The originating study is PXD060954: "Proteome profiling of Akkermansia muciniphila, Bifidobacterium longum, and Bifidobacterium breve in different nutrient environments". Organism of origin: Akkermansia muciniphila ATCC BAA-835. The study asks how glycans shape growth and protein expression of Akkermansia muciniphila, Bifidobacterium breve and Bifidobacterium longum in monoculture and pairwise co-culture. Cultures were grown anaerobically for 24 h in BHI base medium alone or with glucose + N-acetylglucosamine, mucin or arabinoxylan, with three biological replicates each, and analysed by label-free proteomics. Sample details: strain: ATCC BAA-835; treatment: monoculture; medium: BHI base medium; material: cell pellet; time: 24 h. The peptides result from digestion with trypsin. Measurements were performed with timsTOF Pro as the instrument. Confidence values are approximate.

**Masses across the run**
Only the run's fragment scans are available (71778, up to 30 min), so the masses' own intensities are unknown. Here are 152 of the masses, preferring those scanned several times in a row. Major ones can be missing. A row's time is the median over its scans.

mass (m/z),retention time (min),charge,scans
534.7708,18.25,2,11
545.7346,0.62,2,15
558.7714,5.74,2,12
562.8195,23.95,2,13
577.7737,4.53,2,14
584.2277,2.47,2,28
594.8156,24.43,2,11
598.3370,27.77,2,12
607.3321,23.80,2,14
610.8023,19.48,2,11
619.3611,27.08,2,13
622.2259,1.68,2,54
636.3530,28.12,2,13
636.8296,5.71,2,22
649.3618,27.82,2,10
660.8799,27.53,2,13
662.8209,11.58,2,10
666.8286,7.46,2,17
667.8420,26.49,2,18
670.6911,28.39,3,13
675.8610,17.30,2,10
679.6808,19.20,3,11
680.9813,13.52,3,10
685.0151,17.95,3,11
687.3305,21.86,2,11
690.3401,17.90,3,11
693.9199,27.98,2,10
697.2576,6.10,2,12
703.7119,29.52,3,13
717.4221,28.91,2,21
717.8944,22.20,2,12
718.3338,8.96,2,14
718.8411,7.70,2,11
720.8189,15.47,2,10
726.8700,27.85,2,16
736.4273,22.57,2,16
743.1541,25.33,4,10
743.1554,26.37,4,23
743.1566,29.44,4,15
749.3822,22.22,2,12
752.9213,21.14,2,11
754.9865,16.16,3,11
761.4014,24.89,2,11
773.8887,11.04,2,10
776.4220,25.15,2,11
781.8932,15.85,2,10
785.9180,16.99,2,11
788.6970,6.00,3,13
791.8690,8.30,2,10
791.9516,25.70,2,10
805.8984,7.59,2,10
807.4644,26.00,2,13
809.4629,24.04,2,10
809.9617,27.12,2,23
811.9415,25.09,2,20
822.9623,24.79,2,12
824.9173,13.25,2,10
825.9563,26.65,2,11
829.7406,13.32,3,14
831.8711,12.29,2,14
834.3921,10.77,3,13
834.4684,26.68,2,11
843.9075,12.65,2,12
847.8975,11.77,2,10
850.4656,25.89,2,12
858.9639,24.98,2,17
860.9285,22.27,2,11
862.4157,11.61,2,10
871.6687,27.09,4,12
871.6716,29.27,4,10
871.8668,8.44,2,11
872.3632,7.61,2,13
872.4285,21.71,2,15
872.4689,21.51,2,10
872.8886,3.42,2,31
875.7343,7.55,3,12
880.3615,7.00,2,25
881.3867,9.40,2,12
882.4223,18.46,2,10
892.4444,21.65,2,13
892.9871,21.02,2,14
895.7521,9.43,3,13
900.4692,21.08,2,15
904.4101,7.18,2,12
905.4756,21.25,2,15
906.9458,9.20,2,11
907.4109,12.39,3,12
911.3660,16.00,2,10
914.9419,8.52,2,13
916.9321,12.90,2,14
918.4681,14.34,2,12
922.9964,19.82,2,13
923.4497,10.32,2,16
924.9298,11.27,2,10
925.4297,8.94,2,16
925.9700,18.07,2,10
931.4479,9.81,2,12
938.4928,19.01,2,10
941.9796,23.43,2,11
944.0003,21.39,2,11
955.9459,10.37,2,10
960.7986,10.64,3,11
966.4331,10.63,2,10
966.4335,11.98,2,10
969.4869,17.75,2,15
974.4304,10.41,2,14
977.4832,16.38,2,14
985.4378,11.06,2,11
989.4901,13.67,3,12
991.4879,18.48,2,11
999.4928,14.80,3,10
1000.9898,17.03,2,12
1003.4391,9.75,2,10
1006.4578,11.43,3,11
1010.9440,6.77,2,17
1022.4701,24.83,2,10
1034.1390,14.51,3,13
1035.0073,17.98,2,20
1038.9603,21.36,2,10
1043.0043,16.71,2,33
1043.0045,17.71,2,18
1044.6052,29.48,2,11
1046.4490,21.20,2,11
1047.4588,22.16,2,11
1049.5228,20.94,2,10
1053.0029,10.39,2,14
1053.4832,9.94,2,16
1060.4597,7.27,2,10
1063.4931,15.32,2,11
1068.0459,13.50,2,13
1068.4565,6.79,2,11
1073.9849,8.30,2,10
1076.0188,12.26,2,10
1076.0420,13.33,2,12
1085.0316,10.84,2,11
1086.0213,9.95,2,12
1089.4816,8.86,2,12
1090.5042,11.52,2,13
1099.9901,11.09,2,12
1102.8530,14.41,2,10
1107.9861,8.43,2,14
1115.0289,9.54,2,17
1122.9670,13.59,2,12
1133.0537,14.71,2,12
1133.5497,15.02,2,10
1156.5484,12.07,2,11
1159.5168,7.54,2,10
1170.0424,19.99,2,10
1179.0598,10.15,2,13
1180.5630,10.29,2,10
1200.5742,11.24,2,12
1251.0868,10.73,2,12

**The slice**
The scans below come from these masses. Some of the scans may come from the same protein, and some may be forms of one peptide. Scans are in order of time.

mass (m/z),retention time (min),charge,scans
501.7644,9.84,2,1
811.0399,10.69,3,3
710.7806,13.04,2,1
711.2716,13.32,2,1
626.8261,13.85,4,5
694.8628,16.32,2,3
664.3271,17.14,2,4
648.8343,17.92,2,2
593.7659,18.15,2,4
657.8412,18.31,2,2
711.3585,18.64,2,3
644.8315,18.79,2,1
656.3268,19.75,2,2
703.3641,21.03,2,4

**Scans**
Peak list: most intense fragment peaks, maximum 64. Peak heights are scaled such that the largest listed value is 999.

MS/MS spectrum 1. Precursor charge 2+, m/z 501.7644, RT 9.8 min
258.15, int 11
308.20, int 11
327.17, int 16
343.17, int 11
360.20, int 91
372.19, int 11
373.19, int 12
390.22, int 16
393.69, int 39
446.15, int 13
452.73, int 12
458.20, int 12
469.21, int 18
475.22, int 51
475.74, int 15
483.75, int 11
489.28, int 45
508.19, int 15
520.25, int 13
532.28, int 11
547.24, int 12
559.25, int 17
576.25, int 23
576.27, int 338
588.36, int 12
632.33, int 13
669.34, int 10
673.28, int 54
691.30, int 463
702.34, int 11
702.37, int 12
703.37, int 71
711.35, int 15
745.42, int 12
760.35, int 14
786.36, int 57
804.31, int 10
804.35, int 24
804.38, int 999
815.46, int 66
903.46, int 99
Peak identities: y3 = 360.20, y4 = 475.22, y5 = 576.27, y6 = 691.30, y7 = 804.38, y8 = 903.46, y3-NH3 = 343.17, y4-NH3 = 458.20, y5-NH3 = 559.25, y6-H2O = 673.28, y7-H2O++ = 393.69
Suggested sequence: VVLDTDNAR, 99%

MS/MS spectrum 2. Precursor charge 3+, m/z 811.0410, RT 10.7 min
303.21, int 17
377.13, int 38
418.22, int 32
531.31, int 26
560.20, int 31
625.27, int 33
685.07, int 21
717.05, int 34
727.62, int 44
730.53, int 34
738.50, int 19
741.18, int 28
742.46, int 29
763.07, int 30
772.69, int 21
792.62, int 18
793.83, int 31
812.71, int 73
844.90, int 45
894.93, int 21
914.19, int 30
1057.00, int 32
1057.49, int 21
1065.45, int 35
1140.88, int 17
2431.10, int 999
Peak identities: y4 = 418.22, y5 = 531.31, b13++ = 793.83, b18++ = 1057.00, prec = 2431.10
Suggested sequence: RYGEPHVAYC[Carbamidomethyl]ESHDQALVGDK, 60%

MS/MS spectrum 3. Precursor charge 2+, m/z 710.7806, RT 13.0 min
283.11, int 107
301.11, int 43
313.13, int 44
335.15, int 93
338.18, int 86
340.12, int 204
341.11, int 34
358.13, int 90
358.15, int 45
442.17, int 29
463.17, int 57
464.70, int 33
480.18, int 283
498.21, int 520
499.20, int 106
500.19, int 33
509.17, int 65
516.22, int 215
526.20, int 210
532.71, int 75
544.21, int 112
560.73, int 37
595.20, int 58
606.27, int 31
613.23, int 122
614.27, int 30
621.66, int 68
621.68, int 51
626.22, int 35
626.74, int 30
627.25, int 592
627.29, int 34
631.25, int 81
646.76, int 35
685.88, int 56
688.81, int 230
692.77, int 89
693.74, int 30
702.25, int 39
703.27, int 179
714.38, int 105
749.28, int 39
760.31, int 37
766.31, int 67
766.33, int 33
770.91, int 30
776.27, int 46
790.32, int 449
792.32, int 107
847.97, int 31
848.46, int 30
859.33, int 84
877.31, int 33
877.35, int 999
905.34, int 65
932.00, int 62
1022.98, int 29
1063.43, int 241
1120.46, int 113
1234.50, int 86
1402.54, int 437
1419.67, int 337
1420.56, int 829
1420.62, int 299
Peak identities: y2 = 335.15, y3 = 498.21, y4 = 627.25, y5 = 790.32, y6 = 877.35, y7 = 1063.43, y8 = 1120.46, y8++ = 560.73, y9 = 1234.50, b3 = 301.11, b4 = 358.13, b5 = 544.21, b6 = 631.25, y6-H2O = 859.33, b3-H2O = 283.11, b4-H2O = 340.12, b5-H2O = 526.20, b6-H2O = 613.23, b8-H2O = 905.34, a5 = 516.22, prec = 1420.56, int NGW = 358.15
Suggested sequence: EGNGWSYEYC[Carbamidomethyl]R, 99%

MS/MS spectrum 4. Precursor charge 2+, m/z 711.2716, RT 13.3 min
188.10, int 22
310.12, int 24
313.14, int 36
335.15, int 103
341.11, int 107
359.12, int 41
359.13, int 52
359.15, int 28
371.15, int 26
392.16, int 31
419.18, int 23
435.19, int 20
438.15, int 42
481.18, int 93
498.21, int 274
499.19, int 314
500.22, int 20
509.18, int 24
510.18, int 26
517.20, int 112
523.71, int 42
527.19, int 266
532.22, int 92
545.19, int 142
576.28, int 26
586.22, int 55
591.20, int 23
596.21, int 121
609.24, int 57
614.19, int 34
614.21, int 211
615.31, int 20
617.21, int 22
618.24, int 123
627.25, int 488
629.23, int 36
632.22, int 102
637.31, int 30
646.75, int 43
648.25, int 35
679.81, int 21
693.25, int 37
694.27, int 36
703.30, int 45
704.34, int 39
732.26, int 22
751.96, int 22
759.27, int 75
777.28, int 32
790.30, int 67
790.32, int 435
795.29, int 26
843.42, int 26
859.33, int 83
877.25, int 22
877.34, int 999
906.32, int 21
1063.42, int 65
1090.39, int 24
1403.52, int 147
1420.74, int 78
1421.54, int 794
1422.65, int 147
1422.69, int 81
Relative to scan 3, the neutral mass is about 0.98 Da heavier. Shared peaks include that scan's y2, y3, y4, y5, y6 and y7. Moved by the same mass: that scan's b4 to 359.12, b5 to 545.19, b6 to 632.22.
Peak identities: y2 = 335.15, y3 = 498.21, y4 = 627.25, y5 = 790.32, y6 = 877.34, y7 = 1063.42, y7++ = 532.22, y9++ = 618.24, y10++ = 646.75, b4 = 359.12, b5 = 545.19, b6 = 632.22, b7 = 795.29, y3-NH3 = 481.18, y4-H2O = 609.24, y6-H2O = 859.33, y7-NH3++ = 523.71, b4-H2O = 341.11, b5-H2O = 527.19, b6-H2O = 614.21, b7-H2O = 777.28, b8-H2O = 906.32, a5 = 517.20, prec = 1421.54, int N[Deamidated]GW = 359.13
Suggested sequence: EGN[Deamidated]GWSYEYC[Carbamidomethyl]R, 98%

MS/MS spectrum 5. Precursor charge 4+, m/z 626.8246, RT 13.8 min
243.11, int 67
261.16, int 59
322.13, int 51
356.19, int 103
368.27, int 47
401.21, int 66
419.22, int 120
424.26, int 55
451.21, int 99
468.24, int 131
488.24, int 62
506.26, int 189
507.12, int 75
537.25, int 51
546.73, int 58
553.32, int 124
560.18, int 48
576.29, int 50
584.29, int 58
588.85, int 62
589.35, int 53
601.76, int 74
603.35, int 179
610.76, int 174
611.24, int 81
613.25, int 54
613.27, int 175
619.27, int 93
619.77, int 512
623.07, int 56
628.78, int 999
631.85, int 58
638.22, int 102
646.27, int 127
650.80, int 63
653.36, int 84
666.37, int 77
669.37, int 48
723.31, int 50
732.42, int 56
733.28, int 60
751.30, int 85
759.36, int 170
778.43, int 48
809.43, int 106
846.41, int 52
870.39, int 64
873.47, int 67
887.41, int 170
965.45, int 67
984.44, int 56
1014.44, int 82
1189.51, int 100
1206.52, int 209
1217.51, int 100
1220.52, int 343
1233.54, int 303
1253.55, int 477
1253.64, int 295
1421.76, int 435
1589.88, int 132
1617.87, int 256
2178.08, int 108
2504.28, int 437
Peak identities: no assignments
Suggested sequence: no reliable match

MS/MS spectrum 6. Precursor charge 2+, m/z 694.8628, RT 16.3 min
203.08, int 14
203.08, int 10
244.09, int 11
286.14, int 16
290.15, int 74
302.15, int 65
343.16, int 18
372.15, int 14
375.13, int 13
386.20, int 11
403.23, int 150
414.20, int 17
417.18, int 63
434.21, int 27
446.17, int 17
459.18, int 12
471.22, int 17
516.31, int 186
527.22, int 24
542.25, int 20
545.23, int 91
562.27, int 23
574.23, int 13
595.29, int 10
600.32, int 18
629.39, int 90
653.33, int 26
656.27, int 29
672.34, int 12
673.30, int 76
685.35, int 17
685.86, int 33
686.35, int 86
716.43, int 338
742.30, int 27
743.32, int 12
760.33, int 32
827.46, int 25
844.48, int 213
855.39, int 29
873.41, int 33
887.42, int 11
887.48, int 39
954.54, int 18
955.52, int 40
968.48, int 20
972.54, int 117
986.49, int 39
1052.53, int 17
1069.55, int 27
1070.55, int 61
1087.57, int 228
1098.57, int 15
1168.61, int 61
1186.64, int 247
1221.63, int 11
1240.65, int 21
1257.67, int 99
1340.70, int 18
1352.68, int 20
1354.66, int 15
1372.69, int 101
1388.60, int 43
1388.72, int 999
Peak identities: y2 = 290.15, y3 = 403.23, y4 = 516.31, y5 = 629.39, y6 = 716.43, y7 = 844.48, y8 = 972.54, y9 = 1087.57, y10 = 1186.64, y11 = 1257.67, b2 = 203.08, b3 = 302.15, b4 = 417.18, b5 = 545.23, b6 = 673.30, b7 = 760.33, b8 = 873.41, b9 = 986.49, y3-NH3 = 386.20, y7-NH3 = 827.46, y8-H2O = 954.54, y8-NH3 = 955.52, y9-H2O = 1069.55, y9-NH3 = 1070.55, y10-H2O = 1168.61, y11-NH3 = 1240.65, b6-NH3 = 656.27, b8-H2O = 855.39, b9-H2O = 968.48, prec-H2O++ = 685.86, prec-NH3++ = 686.35, prec = 1388.72, int DQ = 244.09, int AVD = 286.14, int DQQ = 372.15, int AVDQ = 414.20, int DQQS = 459.18, int VDQQ = 471.22
Suggested sequence: MAVDQQSLIIDR, 99%

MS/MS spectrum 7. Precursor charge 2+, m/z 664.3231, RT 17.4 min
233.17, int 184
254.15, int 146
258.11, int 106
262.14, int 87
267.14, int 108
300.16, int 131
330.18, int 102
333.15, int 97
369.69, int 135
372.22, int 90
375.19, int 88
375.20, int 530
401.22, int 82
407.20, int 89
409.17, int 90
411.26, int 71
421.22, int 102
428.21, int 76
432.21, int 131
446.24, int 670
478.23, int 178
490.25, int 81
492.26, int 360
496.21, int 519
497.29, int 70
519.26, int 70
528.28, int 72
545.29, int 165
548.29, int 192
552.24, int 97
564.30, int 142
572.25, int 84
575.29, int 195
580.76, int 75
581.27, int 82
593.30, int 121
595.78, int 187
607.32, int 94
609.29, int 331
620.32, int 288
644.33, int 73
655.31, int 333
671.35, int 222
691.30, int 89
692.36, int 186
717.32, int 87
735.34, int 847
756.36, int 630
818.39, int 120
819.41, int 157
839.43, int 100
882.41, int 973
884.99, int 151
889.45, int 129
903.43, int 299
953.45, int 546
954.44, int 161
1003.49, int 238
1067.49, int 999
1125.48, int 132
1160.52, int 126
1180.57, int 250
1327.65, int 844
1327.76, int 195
Peak identities: y3 = 421.22, y4 = 492.26, y5 = 620.32, y6 = 735.34, y7 = 882.41, y8 = 953.45, y9 = 1067.49, y10 = 1180.57, b3 = 375.20, b4 = 446.24, b5 = 593.30, y6-CH4SO = 671.35, y6-H2O = 717.32, y8-CH4SO = 889.45, y9-CH4SO = 1003.49, b6-NH3 = 691.30, b7-H2O = 818.39, a2 = 233.17, prec-H2O++ = 655.31, prec = 1327.65, int NAF = 333.15
Suggested sequence: FLNAFDQAM[Oxidation]VR, 99%

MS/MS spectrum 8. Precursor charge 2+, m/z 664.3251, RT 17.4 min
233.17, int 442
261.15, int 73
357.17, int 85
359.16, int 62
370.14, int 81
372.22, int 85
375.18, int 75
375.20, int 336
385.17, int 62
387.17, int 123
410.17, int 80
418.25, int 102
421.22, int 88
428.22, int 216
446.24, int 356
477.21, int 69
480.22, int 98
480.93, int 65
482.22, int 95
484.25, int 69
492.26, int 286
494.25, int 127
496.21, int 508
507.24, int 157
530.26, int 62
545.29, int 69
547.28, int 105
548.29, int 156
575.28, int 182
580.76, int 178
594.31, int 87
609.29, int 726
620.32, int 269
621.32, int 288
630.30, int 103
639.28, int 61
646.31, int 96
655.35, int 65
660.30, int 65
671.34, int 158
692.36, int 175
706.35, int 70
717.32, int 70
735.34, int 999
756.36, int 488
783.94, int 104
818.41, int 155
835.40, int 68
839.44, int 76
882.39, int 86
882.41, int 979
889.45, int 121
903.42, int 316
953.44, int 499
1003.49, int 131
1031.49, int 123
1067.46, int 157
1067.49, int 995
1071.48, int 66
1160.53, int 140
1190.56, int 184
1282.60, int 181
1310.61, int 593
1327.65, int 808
The same precursor as scan 7 and at about the same time. Shared peaks include scan 7's b4, y3, y4, y5, y6, y7, y8 and y9.
Peak identities: y3 = 421.22, y4 = 492.26, y5 = 620.32, y6 = 735.34, y7 = 882.41, y8 = 953.44, y9 = 1067.49, b3 = 375.20, b4 = 446.24, y7-CH4SO = 818.41, y8-CH4SO = 889.45, y9-CH4SO = 1003.49, a2 = 233.17, prec = 1327.65
Suggested sequence: FLNAFDQAM[Oxidation]VR, 99%

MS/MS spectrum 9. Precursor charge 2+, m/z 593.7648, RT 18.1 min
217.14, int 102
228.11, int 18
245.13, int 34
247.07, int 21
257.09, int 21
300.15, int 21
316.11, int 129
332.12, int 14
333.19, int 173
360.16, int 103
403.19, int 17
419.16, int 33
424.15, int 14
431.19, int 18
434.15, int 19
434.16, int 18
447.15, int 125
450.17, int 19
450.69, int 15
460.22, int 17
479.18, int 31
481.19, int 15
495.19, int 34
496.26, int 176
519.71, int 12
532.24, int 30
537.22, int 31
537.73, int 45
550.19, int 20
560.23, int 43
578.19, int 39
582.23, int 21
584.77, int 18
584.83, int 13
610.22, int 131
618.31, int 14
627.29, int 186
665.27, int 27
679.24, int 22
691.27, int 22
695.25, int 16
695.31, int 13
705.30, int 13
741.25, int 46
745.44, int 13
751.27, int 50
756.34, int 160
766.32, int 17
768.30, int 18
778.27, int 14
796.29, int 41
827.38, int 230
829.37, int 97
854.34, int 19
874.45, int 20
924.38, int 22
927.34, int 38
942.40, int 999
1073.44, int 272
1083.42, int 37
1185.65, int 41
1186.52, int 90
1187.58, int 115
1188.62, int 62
Peak identities: y2 = 333.19, y3 = 496.26, y4 = 627.29, y5 = 756.34, y6 = 827.38, y7 = 942.40, y8 = 1073.44, y8++ = 537.22, b2 = 245.13, b3 = 360.16, b4 = 431.19, b5 = 560.23, b6 = 691.27, b7 = 854.34, y7-H2O = 924.38, a2 = 217.14, prec-H2O++ = 584.77, prec = 1186.52, int MD = 247.07, int DAE = 316.11, int EMY = 424.15, int MDAE = 447.15, int MYW = 481.19, int AEMY = 495.19
Suggested sequence: LMDAEMYWK, 99%

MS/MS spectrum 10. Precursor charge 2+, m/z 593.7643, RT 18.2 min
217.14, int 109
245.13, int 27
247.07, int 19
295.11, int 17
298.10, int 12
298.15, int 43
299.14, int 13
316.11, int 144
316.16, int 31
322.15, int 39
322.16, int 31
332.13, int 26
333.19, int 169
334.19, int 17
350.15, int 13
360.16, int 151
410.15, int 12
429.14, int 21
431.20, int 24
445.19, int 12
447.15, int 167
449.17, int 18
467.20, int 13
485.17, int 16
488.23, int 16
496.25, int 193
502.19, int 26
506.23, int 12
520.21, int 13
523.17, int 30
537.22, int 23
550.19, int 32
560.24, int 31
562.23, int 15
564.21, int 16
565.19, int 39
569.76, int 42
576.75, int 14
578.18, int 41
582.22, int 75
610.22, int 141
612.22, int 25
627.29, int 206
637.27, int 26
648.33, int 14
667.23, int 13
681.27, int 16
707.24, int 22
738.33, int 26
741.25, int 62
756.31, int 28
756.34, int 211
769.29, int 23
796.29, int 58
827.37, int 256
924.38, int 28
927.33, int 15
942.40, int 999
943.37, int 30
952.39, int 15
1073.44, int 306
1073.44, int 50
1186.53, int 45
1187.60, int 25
The same precursor as scan 9 and at about the same time. Shared peaks include that scan's y2, y3, y4, y5, y6, y7, y8 and y8++.
Peak identities: y2 = 333.19, y3 = 496.25, y4 = 627.29, y5 = 756.34, y6 = 827.37, y7 = 942.40, y8 = 1073.44, y8++ = 537.22, b2 = 245.13, b3 = 360.16, b4 = 431.20, b5 = 560.24, y2-NH3 = 316.16, y5-H2O = 738.33, y7-H2O = 924.38, a2 = 217.14, int MD = 247.07, int MY = 295.11, int DAE = 316.11, int YW-CO = 322.16, int YW = 350.15, int MDAE = 447.15
Suggested sequence: LMDAEMYWK, 99%

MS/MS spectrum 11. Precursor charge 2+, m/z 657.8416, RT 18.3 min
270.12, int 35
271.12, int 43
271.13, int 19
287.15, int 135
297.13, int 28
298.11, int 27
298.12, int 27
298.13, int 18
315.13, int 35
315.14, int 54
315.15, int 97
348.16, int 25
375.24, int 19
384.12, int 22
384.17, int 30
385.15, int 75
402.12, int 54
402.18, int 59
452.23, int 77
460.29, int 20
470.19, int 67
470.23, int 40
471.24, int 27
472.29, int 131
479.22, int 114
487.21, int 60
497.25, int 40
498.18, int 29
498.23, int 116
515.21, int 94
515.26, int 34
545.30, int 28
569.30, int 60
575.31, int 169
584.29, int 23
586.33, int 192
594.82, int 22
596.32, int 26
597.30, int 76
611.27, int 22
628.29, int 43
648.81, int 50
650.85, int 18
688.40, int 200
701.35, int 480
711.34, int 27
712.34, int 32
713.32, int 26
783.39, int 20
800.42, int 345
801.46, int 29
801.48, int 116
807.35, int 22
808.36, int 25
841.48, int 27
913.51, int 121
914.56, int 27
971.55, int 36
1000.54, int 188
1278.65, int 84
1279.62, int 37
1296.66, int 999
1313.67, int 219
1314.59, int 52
Peak identities: y3 = 375.24, y4 = 472.29, y5 = 586.33, y6 = 701.35, y7 = 800.42, y8 = 913.51, y9 = 1000.54, b2 = 315.15, b3 = 402.18, b4 = 515.26, y5-NH3 = 569.30, y7-NH3 = 783.39, b2-H2O = 297.13, b2-NH3 = 298.12, b3-H2O = 384.17, b3-NH3 = 385.15, b4-H2O = 497.25, b4-NH3 = 498.23, b5-H2O = 596.32, b5-NH3 = 597.30, b6-H2O = 711.34, b6-NH3 = 712.34, a2 = 287.15
Suggested sequence: QWSLVDNPSLR, 99%

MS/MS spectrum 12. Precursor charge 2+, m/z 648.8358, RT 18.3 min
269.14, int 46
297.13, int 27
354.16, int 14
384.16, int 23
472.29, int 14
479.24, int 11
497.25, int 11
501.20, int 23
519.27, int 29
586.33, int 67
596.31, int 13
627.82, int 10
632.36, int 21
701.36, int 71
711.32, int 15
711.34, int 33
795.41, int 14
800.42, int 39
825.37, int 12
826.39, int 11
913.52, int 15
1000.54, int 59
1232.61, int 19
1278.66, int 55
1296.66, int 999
Peak identities: no assignments
Suggested sequence: not identified

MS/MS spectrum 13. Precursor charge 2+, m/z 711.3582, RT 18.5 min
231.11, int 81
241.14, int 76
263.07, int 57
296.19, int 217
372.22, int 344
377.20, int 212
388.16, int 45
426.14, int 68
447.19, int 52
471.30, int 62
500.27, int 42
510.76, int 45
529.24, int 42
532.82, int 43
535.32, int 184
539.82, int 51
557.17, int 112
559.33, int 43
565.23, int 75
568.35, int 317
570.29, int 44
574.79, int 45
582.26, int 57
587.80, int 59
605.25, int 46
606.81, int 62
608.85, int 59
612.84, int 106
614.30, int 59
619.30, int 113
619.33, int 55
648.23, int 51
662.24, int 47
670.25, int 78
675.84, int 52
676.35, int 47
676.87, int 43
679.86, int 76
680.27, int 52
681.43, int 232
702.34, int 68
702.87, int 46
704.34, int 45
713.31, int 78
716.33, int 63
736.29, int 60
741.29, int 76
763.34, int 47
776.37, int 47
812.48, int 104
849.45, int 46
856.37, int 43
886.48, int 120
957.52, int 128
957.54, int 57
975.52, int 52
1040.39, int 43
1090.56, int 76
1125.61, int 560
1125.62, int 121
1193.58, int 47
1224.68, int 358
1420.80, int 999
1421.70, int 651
Peak identities: y3 = 372.22, y4 = 471.30, y5 = 568.35, y6 = 681.43, y7 = 812.48, y8 = 975.52, y9 = 1090.56, y10++ = 619.30, y11++ = 675.84, b4 = 447.19, b6 = 741.29, int M[Oxidation]DY = 426.14, int M[Oxidation]DYM = 557.17
Suggested sequence: AIM[Oxidation]DYMLPVPQK, 99%

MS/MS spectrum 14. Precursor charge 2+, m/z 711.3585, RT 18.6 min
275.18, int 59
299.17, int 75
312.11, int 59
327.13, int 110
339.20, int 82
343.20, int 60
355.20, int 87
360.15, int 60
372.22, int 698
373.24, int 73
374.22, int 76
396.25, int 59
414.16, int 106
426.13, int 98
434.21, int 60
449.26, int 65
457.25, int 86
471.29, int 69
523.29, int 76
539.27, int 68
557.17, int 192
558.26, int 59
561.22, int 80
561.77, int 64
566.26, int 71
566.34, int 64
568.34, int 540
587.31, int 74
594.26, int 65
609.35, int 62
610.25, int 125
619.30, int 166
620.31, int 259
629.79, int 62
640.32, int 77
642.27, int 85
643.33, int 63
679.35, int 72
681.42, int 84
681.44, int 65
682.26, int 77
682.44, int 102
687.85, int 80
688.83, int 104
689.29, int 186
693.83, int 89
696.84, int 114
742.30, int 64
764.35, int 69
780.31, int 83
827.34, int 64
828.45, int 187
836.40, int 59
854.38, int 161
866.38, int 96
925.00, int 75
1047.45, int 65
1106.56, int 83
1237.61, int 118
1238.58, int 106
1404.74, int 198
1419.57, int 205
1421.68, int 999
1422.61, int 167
Same precursor as scan 13 and at about the same time. A modification may sit on another residue here, which would move the fragments between the two sites. Recurring here: scan 13's y3, y4, y5, y6 and y10++.
Peak identities: y2 = 275.18, y3 = 372.22, y4 = 471.29, y5 = 568.34, y6 = 681.44, y7 = 828.45, y9 = 1106.56, y10 = 1237.61, y10++ = 619.30, b5 = 594.26, b7 = 854.38, y3-NH3 = 355.20, a5 = 566.26, int M[Oxidation]LPV = 457.25, int MDYM[Oxidation] = 557.17
Suggested sequence: AIMDYM[Oxidation]LPVPQK, 98%

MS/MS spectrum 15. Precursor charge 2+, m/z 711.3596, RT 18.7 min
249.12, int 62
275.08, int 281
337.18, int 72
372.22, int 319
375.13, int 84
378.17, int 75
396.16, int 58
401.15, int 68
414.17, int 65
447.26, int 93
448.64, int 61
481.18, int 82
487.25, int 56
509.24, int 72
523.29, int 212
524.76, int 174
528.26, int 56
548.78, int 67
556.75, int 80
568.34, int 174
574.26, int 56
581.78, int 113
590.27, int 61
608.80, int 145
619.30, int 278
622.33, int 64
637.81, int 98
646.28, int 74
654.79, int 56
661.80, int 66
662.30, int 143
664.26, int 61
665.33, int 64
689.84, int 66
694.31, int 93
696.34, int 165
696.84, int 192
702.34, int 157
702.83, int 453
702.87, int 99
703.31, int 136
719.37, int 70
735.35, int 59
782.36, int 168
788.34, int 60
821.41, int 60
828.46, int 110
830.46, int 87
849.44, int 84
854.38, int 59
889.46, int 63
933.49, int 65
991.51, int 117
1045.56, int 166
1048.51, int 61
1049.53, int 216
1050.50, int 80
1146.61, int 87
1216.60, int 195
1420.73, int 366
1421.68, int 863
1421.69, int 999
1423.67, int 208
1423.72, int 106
Same precursor as scan 14 and at about the same time. The peaks in common include scan 14's b7, y3, y5, y7 and y10++.
Peak identities: y3 = 372.22, y5 = 568.34, y7 = 828.46, y10++ = 619.30, b7 = 854.38, b9 = 1050.50
Suggested sequence: AIMDYM[Oxidation]LPVPQK, 90%

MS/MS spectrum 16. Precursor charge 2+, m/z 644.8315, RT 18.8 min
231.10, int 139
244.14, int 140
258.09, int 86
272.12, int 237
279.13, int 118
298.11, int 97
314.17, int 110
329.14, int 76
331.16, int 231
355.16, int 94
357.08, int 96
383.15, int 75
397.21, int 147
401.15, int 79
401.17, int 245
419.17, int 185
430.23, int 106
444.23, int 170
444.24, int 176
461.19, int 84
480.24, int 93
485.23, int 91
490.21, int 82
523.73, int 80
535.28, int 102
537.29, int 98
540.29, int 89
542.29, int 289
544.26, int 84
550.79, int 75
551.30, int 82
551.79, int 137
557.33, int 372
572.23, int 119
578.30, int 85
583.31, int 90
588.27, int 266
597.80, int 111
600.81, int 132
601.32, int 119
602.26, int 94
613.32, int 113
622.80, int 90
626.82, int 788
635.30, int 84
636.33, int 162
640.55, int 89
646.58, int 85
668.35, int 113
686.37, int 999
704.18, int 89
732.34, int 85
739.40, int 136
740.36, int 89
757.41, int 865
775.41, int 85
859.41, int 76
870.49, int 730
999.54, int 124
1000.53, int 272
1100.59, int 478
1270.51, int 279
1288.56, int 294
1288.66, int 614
Peak identities: no assignments
Suggested sequence: unassigned

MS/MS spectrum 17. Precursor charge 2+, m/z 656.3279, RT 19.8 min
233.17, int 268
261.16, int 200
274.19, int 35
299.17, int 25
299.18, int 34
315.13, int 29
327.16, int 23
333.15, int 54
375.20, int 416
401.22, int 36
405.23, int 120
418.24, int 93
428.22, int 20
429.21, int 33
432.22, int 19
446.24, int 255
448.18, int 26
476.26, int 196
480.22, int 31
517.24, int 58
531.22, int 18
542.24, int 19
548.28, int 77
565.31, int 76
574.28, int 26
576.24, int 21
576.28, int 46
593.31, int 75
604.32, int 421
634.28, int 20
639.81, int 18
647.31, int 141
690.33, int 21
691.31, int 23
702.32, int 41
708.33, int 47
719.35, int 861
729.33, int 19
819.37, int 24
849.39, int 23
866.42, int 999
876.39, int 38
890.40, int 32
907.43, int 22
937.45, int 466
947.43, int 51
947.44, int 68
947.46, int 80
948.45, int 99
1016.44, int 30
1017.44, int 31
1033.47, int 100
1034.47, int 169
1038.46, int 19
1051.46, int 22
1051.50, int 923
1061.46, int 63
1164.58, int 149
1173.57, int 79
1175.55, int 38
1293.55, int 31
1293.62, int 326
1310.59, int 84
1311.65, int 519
Compared with scan 7, the neutral mass is about 15.99 Da lighter. Recurring here: scan 7's b3, b4 and b5. Shifted by that mass: scan 7's y3 to 405.23, y4 to 476.26, y5 to 604.32, y6 to 719.35, y7 to 866.42.
Peak identities: y2 = 274.19, y3 = 405.23, y4 = 476.26, y5 = 604.32, y6 = 719.35, y7 = 866.42, y8 = 937.45, y9 = 1051.50, y10 = 1164.58, b2 = 261.16, b3 = 375.20, b4 = 446.24, b5 = 593.31, b6 = 708.33, b8 = 907.43, b9 = 1038.46, y6-NH3 = 702.32, y7-NH3 = 849.39, y9-NH3 = 1034.47, y9-H2O++ = 517.24, y10-NH3++ = 574.28, b4-NH3 = 429.21, b5-NH3 = 576.28, b6-NH3 = 691.31, b7-NH3 = 819.37, b8-NH3 = 890.40, a2 = 233.17, a4 = 418.24, a5 = 565.31, prec = 1311.65, int LNA = 299.17, int DQA = 315.13, int NAF = 333.15, int NAFD = 448.18
Suggested sequence: FLNAFDQAMVR, 99%

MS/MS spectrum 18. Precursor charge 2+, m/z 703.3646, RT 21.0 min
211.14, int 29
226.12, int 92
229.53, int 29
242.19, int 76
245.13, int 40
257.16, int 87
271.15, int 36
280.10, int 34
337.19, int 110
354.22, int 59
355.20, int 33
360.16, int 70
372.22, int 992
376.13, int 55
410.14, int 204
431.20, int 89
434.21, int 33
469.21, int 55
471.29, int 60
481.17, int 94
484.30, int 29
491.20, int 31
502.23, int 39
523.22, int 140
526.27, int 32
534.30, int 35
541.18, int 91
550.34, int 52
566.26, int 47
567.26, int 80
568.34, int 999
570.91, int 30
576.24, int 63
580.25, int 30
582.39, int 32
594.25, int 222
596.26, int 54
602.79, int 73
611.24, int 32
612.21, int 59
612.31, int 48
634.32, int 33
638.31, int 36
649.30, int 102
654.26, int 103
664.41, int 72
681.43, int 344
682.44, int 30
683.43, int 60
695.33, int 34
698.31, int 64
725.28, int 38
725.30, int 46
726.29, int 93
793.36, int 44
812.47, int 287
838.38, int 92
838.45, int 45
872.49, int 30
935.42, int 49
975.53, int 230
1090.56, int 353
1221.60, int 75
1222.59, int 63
Relative to scan 13, this peptide measures about 15.99 Da lighter. The peaks in common include that scan's y3, y4, y5, y6, y7, y8 and y9. Shifted by that mass: scan 13's b4 to 431.20, b6 to 725.30.
Peak identities: y3 = 372.22, y4 = 471.29, y5 = 568.34, y6 = 681.43, y7 = 812.47, y8 = 975.53, y9 = 1090.56, y10 = 1221.60, b4 = 431.20, b5 = 594.25, b6 = 725.30, b7 = 838.38, b8 = 935.42, y3-NH3 = 355.20, y6-NH3 = 664.41, y10-NH3++ = 602.79, b5-H2O = 576.24, a5 = 566.26, int LP = 211.14, int PQ = 226.12, int MDY = 410.14, int IMDY = 523.22, int MDYM = 541.18
Suggested sequence: AIMDYMLPVPQK, 99%

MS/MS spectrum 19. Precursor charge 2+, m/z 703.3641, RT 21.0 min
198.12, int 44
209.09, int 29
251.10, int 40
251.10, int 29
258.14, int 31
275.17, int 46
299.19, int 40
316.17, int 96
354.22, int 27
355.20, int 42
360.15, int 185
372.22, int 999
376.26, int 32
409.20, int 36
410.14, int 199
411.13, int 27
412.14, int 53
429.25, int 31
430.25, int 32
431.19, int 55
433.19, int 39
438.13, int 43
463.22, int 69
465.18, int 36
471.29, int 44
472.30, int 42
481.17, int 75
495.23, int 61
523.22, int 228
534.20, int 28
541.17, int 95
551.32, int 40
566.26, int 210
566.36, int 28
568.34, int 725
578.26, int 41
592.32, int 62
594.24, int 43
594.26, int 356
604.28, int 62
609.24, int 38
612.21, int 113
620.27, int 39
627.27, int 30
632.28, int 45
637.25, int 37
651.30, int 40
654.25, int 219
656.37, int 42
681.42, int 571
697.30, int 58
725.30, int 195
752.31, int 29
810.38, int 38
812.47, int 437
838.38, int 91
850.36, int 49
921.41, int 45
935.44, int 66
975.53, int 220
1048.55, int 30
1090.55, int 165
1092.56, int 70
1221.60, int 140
Same precursor as scan 18 and at about the same time. The peaks in common include that scan's y3, y4, y5, y6, y7, y8, y9 and y10.
Peak identities: y2 = 275.17, y3 = 372.22, y4 = 471.29, y5 = 568.34, y6 = 681.42, y7 = 812.47, y8 = 975.53, y9 = 1090.55, y10 = 1221.60, b3 = 316.17, b4 = 431.19, b5 = 594.26, b6 = 725.30, b7 = 838.38, b8 = 935.44, y2-NH3 = 258.14, y3-NH3 = 355.20, y5-NH3 = 551.32, a5 = 566.26, a6 = 697.30, a7 = 810.38, int IMD = 360.15, int MDY = 410.14, int IMDY = 523.22, int MDYM = 541.17
Suggested sequence: AIMDYMLPVPQK, 99%

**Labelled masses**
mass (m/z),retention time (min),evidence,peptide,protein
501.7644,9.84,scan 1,VVLDTDNAR,"1,4-alpha-glucan branching enzyme (B2UML3)"
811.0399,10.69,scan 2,RYGEPHVAYC[Carbamidomethyl]ESHDQALVGDK (uncertain),"1,4-alpha-glucan branching enzyme (B2UML3), if the peptide is right"
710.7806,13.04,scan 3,EGNGWSYEYC[Carbamidomethyl]R,"1,4-alpha-glucan branching enzyme (B2UML3)"
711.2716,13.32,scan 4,EGN[Deamidated]GWSYEYC[Carbamidomethyl]R,"1,4-alpha-glucan branching enzyme (B2UML3)"
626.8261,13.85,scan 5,not assigned,-
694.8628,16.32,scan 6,MAVDQQSLIIDR,"1,4-alpha-glucan branching enzyme (B2UML3)"
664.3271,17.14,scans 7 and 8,FLNAFDQAM[Oxidation]VR,"1,4-alpha-glucan branching enzyme (B2UML3)"
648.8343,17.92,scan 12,not assigned,-
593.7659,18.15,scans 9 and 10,LMDAEMYWK,"1,4-alpha-glucan branching enzyme (B2UML3)"
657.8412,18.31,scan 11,QWSLVDNPSLR,"1,4-alpha-glucan branching enzyme (B2UML3)"
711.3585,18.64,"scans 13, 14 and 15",AIM[Oxidation]DYMLPVPQK,"1,4-alpha-glucan branching enzyme (B2UML3)"
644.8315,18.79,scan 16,not assigned,-
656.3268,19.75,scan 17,FLNAFDQAMVR,"1,4-alpha-glucan branching enzyme (B2UML3)"
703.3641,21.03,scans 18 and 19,AIMDYMLPVPQK,"1,4-alpha-glucan branching enzyme (B2UML3)"

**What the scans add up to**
- Scans 1, 3, 4, 6, 7, 8, 9, 10, 11, 13, 14, 15, 17, 18 and 19: 7 peptides of 1,4-alpha-glucan branching enzyme (Amuc_1751, B2UML3). These scans cover residues 468-488, 527-537, 539-549, 552-562, 605-616 and 621-629 of its 678 residues. Scan 2 may belong here too.